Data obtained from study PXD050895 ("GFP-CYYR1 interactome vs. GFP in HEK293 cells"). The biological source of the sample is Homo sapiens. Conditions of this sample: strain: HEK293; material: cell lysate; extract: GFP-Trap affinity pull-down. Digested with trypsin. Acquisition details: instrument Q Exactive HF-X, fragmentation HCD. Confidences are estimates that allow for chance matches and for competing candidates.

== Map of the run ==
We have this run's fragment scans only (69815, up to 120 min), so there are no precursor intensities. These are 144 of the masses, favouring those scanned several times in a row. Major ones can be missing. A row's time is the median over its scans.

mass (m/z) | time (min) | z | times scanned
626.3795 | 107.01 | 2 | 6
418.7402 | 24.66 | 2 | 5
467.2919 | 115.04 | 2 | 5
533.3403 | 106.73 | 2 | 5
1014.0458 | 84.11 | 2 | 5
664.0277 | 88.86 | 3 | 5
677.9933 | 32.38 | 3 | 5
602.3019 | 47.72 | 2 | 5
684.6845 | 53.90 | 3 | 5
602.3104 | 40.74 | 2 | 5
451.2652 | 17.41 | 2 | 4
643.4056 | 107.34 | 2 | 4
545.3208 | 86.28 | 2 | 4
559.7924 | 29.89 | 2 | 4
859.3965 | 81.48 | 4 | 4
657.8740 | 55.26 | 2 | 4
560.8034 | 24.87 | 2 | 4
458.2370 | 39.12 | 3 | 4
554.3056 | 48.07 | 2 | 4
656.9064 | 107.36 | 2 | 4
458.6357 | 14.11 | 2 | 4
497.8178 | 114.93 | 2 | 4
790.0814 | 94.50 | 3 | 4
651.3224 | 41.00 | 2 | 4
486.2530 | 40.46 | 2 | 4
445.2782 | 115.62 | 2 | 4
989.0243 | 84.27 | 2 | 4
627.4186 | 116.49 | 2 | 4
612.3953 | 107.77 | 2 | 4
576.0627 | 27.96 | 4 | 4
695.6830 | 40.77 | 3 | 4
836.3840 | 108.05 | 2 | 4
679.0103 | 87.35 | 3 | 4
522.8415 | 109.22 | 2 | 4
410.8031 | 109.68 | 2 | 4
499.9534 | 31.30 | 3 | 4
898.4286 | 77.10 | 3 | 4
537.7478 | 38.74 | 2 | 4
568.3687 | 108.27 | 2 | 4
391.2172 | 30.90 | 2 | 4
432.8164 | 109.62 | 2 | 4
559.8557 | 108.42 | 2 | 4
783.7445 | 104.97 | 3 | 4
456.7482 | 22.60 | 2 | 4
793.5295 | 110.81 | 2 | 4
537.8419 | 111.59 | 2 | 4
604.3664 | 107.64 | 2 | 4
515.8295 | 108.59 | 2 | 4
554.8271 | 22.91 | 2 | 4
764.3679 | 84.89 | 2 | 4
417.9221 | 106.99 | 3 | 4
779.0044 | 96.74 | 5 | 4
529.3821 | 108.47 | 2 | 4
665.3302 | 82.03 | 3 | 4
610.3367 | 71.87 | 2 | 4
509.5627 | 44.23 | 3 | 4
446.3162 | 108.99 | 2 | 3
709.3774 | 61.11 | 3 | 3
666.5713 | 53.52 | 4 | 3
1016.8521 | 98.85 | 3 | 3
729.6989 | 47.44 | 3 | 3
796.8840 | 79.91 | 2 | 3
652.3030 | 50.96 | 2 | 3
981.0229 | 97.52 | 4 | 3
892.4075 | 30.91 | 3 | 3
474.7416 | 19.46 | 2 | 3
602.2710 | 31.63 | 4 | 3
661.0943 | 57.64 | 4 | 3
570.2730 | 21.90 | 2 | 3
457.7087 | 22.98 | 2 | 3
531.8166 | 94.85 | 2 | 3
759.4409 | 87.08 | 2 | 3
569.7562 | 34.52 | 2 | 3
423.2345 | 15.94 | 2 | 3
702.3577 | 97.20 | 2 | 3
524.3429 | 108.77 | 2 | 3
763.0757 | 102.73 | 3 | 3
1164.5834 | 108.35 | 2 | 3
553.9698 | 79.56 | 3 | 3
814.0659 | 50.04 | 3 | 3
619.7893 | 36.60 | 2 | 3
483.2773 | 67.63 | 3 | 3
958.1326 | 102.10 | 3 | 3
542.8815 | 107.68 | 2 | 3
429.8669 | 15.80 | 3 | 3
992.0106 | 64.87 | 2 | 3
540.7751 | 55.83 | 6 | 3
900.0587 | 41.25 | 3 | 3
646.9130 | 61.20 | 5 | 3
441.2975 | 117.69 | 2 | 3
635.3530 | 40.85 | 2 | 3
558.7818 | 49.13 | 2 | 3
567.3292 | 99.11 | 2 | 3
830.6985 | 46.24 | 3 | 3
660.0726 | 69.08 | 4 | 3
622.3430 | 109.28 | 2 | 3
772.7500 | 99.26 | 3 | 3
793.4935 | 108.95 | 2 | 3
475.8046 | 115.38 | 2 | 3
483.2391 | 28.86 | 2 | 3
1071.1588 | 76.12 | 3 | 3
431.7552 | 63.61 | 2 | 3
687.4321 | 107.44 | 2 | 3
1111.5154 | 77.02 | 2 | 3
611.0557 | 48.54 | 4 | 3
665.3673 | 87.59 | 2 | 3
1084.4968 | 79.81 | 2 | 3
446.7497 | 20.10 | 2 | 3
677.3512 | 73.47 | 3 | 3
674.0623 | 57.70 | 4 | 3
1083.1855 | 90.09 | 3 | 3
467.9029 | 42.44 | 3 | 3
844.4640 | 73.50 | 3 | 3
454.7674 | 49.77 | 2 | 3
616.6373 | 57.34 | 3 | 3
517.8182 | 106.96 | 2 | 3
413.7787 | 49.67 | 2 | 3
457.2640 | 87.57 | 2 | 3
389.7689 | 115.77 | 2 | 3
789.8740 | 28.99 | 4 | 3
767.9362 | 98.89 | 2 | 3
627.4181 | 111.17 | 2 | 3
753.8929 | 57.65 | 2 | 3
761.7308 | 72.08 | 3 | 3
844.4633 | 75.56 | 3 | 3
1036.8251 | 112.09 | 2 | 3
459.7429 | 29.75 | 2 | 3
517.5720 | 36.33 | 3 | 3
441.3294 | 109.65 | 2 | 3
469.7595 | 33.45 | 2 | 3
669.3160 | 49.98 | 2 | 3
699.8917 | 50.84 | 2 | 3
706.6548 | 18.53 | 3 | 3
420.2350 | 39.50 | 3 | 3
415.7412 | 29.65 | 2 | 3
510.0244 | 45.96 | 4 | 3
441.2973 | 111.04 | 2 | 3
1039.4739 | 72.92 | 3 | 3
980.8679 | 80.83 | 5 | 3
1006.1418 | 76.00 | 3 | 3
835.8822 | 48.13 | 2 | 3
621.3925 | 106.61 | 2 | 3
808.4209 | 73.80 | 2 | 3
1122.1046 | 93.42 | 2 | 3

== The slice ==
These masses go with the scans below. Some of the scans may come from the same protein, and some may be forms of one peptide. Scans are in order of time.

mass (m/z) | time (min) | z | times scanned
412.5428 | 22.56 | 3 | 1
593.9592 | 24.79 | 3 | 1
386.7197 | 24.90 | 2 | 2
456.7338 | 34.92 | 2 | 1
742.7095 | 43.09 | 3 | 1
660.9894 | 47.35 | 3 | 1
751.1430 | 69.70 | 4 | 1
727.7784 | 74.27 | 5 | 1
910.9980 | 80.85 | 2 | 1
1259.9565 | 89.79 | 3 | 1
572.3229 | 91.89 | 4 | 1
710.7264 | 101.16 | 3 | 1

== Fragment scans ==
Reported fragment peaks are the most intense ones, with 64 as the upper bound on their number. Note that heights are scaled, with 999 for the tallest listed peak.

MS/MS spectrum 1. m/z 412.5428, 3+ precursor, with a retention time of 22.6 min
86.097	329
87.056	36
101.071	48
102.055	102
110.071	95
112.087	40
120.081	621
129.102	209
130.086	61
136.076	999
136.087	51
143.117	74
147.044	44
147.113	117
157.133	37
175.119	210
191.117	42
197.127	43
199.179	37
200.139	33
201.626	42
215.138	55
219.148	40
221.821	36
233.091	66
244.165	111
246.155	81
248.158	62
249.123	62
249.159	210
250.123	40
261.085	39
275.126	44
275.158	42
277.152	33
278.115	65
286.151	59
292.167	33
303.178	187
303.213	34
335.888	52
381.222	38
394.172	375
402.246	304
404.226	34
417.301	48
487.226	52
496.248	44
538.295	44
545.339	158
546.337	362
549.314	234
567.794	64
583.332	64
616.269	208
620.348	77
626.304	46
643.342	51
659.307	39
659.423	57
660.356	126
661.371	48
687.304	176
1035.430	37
Peak assignments: immonium F = 120.081, y3 = 402.246, y4 = 549.314, y1 = 175.119, b5 = 616.269, y2 = 303.178, b6 = 687.304, immonium E = 102.055, y5 = 620.348, y2-17 = 286.151, b4 = 487.226, immonium Q = 101.071, y3^2+ = 201.626, y4^2+ = 275.158, immonium R-17 = 112.087, a6 = 659.307, a1 = 87.056
Call: NRESEAFVQR [99%]

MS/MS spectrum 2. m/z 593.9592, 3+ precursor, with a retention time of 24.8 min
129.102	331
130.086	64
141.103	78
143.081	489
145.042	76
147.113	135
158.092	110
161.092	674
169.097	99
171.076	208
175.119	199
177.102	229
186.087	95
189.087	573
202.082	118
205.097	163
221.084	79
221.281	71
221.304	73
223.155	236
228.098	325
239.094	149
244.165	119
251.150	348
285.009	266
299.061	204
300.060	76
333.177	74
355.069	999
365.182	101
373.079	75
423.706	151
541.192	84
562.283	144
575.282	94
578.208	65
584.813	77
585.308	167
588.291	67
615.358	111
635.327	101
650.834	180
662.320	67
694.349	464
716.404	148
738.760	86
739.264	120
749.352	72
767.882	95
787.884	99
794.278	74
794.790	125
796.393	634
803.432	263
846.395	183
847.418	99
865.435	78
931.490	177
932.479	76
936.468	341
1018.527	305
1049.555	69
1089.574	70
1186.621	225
Peak assignments: a2 = 161.092, y15^2+ = 796.393, b2 = 189.087, y13^2+ = 694.349, y1-18 = 129.102, b3-18 = 228.098, y9 = 1018.527, y7 = 803.432, int. GF-28 = 177.102, y11 = 1186.621, b2-18 = 171.076, y12^2+ = 650.834, y8 = 931.490, int. GF = 205.097, y6 = 716.404, y1 = 147.113, y2 = 244.165, int. SN = 202.082, y5 = 615.358, y15-17^2+ = 787.884, int. PA = 169.097, y14^2+ = 767.882, int. PA-28 = 141.103, y1-17 = 130.086
Call: STGFSNPASQSTSQRPK [99%]
Likely also present: HLAVMPHPER, charge 2, m/z 593.81; its peaks: y1 = 175.119, b2 = 251.150, y5 = 635.327, y7 = 865.435, y8 = 936.468, y9 = 1049.555

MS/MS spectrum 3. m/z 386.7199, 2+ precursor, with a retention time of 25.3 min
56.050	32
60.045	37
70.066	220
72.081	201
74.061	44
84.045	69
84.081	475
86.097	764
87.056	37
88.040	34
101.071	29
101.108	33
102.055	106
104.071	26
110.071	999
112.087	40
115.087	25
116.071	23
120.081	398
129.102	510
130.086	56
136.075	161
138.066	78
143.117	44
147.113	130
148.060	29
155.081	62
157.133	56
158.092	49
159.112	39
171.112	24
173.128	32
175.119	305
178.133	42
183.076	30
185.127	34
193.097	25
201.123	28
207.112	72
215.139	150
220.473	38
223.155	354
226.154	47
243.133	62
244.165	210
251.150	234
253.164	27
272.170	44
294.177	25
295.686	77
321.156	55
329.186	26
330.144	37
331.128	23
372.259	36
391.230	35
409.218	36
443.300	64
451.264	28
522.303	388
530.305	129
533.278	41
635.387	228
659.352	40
Peak assignments: y1-18 = 129.102, immonium K-17 = 84.081, immonium F = 120.081, immonium P = 70.066, y2 = 244.165, y1 = 147.113, y5^2+ = 295.686, a1 = 84.045, y4 = 443.300, a2 = 155.081, y1-17 = 130.086, y2-18 = 226.154, b3 = 330.144, y3 = 372.259, immonium K = 101.108, b2 = 183.076, immonium Q = 101.071
Call: [Gln->pyro-Glu]-QAFAKPK [99%]

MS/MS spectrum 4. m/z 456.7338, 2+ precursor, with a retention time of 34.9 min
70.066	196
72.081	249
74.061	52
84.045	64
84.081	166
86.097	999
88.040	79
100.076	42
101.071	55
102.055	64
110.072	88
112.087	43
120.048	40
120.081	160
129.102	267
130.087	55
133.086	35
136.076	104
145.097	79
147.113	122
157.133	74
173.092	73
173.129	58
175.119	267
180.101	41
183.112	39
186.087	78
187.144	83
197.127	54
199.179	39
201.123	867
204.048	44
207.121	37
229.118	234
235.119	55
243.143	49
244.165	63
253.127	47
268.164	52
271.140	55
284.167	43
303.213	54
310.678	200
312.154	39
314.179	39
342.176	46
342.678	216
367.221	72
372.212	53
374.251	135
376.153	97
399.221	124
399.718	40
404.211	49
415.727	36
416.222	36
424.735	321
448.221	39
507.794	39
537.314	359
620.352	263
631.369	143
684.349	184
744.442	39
Peak assignments: a2 = 201.123, y4 = 537.314, parent-64^2+ = 424.735, y1 = 175.119, y5-64 = 620.352, immonium V = 72.081, b2 = 229.118, y5^2+ = 342.678, y5-64^2+ = 310.678, y5 = 684.349, immonium K-17 = 84.081, immonium F = 120.081, b3 = 376.153, y2 = 303.213, immonium R-17 = 112.087, b3-64 = 312.154, parent-17^2+ = 448.221
Call: [Acetyl]-VSM[Oxidation]SFKR [90%]

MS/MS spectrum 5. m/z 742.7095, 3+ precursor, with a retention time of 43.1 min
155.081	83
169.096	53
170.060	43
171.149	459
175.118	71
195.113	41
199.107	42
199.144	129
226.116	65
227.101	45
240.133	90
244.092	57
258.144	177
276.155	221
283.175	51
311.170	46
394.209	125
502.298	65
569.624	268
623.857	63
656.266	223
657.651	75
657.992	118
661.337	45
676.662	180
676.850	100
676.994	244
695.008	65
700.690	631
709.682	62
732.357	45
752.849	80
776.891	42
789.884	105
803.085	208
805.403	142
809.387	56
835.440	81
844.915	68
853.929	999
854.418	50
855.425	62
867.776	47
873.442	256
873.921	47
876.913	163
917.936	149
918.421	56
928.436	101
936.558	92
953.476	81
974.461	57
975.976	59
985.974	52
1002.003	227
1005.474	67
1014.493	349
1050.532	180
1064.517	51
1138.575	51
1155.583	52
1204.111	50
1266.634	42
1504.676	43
Peak assignments: a2 = 171.149, y17^2+ = 1014.493, y14^2+ = 873.442, y17^3+ isotope = 676.994, y2 = 276.155, y17^3+ = 676.662, y8 = 1050.532, y2-18 = 258.144, b2 = 199.144, y15-18^2+ = 928.436, y12^2+ = 752.849, y16^3+ = 657.651, y17-18^2+ = 1005.474, y18^3+ = 709.682, b17^2+ = 975.976, y13^2+ = 809.387, y16^2+ = 985.974, y12 = 1504.676
Call: VVGPQQLHSETNERLFDEK [90%]

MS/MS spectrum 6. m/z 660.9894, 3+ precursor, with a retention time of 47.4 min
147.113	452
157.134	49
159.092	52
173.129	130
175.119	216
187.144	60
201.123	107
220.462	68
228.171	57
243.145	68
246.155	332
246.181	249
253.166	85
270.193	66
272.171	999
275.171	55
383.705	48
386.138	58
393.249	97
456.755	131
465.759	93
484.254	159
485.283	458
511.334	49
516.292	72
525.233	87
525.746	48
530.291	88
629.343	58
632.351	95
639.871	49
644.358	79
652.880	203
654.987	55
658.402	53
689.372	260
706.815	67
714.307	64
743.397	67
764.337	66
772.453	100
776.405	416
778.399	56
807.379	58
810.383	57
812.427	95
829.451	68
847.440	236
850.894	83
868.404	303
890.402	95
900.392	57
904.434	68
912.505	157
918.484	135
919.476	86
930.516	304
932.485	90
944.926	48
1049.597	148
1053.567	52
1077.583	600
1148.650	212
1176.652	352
Peak assignments: y2 = 246.155, b16^2+ = 868.404, y1 = 175.119, y16-17^2+ = 890.402, b8 = 932.485, y13^2+ = 706.815, y14^2+ = 764.337, parent-18^3+ = 654.987, a2 = 157.134
Call: ALLRDYAEACRDASAEAR [90%]
Likely also present: LRQIFNGTFVK, charge 2, m/z 661.88; its peaks: y1 = 147.113, y2 = 246.181, b2 = 270.193, y3 = 393.249, b4 = 511.334, b5 = 658.402, y7 = 812.427, b8 = 930.516, y9 = 1053.567, b9 = 1077.583, b10 = 1176.652

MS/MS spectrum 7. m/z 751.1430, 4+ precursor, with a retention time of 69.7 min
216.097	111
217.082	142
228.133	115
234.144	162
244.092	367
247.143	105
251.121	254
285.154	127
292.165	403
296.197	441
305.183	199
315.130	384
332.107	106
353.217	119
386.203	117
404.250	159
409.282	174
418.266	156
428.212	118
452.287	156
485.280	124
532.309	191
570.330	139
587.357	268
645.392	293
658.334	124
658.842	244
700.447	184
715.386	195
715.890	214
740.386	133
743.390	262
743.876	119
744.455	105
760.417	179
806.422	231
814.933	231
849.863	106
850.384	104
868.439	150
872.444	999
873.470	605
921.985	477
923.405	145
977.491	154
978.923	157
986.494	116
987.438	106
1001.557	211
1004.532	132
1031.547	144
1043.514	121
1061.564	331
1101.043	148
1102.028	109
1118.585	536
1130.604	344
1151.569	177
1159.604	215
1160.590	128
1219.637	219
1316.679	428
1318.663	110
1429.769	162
Peak assignments: y14^2+ = 872.444, y15^2+ = 921.985, int. PVV = 296.197, y10 = 1316.679, b2 = 292.165, int. DQA = 315.130, int. DQ = 244.092, y9 = 1130.604, y5 = 645.392, b5 = 587.357, y10^2+ = 658.842, y13-17^2+ = 806.422, y13^2+ = 814.933, b10 = 1159.604, y11^2+ isotope = 715.890, y8 = 1001.557, y11^2+ = 715.386, y4 = 532.309, b6 = 700.447, y19^2+ = 1151.569, int. PVVL = 409.282, y11 = 1429.769, y3 = 404.250, y16-17^2+ = 977.491, y18^2+ = 1101.043, b9 = 1031.547, int. TD = 217.082, b5-17 = 570.330, y17^2+ = 1043.514, int. DQAL = 428.212, int. QKE = 386.203, int. QV = 228.133, int. DQ-28 = 216.097, int. TDD = 332.107, y6 = 744.455
Call: YKPVVLTDDQVDQALWEEQVLQKEK [99%]

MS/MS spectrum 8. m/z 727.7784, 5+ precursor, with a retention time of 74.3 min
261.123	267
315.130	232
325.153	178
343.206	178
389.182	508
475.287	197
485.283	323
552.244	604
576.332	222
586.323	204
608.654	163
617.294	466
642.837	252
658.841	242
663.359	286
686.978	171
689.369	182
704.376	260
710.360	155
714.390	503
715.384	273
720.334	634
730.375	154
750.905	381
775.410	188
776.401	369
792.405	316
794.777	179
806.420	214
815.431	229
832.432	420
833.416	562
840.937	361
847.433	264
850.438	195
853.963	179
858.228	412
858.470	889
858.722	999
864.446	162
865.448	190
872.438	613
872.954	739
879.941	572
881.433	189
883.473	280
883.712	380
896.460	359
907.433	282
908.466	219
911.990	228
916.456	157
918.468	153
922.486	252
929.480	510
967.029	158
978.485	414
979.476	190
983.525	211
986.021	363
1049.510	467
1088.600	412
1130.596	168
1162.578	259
Peak assignments: y14^2+ = 872.438, b14^2+ = 832.432, y12^2+ = 750.905, y16^2+ = 986.021, b15^2+ = 896.460, y11^2+ = 715.384, y10^2+ = 658.841, y13-17^2+ = 806.420, y9 = 1130.596
Call: LFDEKYKPVVLTDDQVDQALWEEQVLQKEK picked at isotope +1 [60%]

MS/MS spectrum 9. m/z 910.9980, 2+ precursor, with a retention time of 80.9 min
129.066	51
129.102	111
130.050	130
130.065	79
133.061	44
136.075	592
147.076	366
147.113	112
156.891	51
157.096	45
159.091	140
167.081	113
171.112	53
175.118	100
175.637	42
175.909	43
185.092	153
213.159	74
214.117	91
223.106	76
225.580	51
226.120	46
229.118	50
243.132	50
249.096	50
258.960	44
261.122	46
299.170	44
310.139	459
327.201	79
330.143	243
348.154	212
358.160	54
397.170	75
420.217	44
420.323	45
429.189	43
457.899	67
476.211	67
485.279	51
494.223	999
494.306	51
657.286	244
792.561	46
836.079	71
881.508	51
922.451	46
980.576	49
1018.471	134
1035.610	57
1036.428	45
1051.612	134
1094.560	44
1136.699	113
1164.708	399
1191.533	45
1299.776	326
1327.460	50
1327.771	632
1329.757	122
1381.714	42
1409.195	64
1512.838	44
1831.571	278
Peak assignments: y4 = 494.223, b12 = 1327.771, immonium Y = 136.075, y2 = 310.139, b11 = 1164.708, y1 = 147.076, a12 = 1299.776, y5 = 657.286, int. YPS-18 = 330.143, int. YPS = 348.154, int. PS = 185.092, b10 = 1051.612, y1-17 = 130.050, int. PS-18 = 167.081, b2 = 214.117, b3 = 327.201, y3 = 397.170, y4-18 = 476.211, int. AV = 171.112, b8 = 881.508, y1-18 = 129.066, b9 = 980.576, int. YP = 261.122, int. PS-28 = 157.096, y12 = 1381.714
Call: VNLLAVRDVALYPSYQ [99%]

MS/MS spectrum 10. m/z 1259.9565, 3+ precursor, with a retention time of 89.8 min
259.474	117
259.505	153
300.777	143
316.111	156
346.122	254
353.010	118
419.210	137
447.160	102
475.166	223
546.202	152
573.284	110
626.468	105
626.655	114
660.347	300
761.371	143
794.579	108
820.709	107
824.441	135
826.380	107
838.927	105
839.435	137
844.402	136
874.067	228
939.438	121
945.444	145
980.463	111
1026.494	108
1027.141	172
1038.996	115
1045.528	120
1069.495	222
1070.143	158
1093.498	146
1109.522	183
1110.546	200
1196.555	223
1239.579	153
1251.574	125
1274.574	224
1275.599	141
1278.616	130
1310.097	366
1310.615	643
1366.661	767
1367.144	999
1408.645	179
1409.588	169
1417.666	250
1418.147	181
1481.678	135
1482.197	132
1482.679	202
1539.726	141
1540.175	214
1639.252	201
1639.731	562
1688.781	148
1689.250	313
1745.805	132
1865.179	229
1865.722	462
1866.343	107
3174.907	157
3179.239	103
Peak assignments: b26^2+ = 1366.661, b25^2+ = 1310.097, b12^2+ = 660.347, int. TED = 346.122, b24^2+ = 1274.574, b31^2+ = 1639.252, b20^2+ = 1109.522, b27-17^2+ = 1408.645, int. EEG = 316.111, b32^2+ = 1688.781, b15^2+ isotope = 839.435, b28^2+ = 1481.678, b7 = 824.441, y10 = 1045.528, b15^2+ = 838.927
Call: AALFQHRPPGPFPIM[Oxidation]GPEEEGDSAAITEDEAVLVLG picked at isotope +1 [90%]

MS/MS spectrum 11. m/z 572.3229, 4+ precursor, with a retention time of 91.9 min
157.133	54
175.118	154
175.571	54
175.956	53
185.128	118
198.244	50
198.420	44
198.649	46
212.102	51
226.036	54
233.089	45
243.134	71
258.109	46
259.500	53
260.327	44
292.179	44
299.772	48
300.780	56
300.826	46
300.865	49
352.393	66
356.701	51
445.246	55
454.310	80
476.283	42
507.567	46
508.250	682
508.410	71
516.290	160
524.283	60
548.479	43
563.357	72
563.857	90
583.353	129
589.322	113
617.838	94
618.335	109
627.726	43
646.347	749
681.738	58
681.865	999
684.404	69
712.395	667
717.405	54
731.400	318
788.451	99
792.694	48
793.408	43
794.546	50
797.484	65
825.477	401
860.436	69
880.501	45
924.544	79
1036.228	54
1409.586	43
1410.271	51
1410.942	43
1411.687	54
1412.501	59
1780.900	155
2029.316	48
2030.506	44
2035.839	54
Peak assignments: y13^2+ = 681.865, y12^2+ = 646.347, b6 = 712.395, b7 = 825.477, y14^2+ = 731.400, y1 = 175.118, b5 = 583.353, int. LA = 185.128, y10^2+ = 589.322, y11^2+ isotope = 618.335, y11^2+ = 617.838, b4 = 454.310, b8 = 924.544, int. LE = 243.134, a6 = 684.404, a7 = 797.484, int. LA-28 = 157.133, int. GGP = 212.102, b6^2+ = 356.701, y7 = 880.501, b5^2+ = 292.179, y8^2+ = 476.283
Call: RLALEELVAGGPEAFAAFLRR [99%]

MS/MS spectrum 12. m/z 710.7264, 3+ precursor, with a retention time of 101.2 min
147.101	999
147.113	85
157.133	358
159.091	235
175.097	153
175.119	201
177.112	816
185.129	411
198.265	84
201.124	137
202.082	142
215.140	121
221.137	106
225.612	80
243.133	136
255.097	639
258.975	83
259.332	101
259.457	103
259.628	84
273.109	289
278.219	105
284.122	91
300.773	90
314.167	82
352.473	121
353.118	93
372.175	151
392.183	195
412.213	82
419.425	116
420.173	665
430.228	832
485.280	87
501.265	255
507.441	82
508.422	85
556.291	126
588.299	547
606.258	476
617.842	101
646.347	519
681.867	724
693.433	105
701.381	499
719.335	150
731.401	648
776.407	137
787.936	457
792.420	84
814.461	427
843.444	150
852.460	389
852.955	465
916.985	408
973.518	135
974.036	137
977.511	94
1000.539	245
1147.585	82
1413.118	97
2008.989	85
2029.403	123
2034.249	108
Relative to scan 11, this peptide measures about 156.11 Da lighter. Recurring here: scan 11's y1, y11^2+, y12^2+, y13^2+ and y14^2+. Moved by the same mass: scan 11's b6 to 556.291 (b5 here).
Peak assignments: y13^2+ = 681.867, y14^2+ = 731.401, y12^2+ = 646.347, y16^2+ isotope = 852.955, y15^2+ = 787.936, b2 = 185.129, y17^2+ = 916.985, y16^2+ = 852.460, a2 = 157.133, y19-17^2+ = 1000.539, y1 = 175.119, int. LEE = 372.175, y16-18^2+ = 843.444, y18^2+ = 973.518, b5 = 556.291, y11^2+ = 617.842, int. GPE = 284.122
Call: LALEELVAGGPEAFAAFLRR [90%]

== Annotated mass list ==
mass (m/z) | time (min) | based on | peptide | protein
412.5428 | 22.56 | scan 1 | NRESEAFVQR | TIMM29
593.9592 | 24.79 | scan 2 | STGFSNPASQSTSQRPK | CCDC28A
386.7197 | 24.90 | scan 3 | [Gln->pyro-Glu]-QAFAKPK | TWF2
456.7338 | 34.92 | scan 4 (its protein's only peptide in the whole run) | [Acetyl]-VSM[Oxidation]SFKR | LAPTM4A (rests on one peptide)
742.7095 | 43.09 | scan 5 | VVGPQQLHSETNERLFDEK | TIMM29
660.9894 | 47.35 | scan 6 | ALLRDYAEACRDASAEAR | TIMM29
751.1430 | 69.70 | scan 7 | YKPVVLTDDQVDQALWEEQVLQKEK | TIMM29
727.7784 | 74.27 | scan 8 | LFDEKYKPVVLTDDQVDQALWEEQVLQKEK picked at isotope +1 (uncertain) | TIMM29, if the peptide is right
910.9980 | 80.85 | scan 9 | VNLLAVRDVALYPSYQ | FAM83D
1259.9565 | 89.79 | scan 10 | AALFQHRPPGPFPIM[Oxidation]GPEEEGDSAAITEDEAVLVLG picked at isotope +1 | PHKG2
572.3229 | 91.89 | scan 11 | RLALEELVAGGPEAFAAFLRR | FAM83D
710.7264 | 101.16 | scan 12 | LALEELVAGGPEAFAAFLRR | FAM83D

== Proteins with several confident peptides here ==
- Scans 1, 5, 6 and 7: 4 peptides of Mitochondrial import inner membrane translocase subunit Tim29 (TIMM29, Q9BSF4). These scans cover residues 37-54, 103-112 and 198-241 of its 260 residues. Scan 8 may belong here too.
- Scans 9, 11 and 12: 3 peptides of Protein FAM83D (FAM83D, Q9H4H8). These scans cover residues 33-53 and 570-585 of its 585 residues.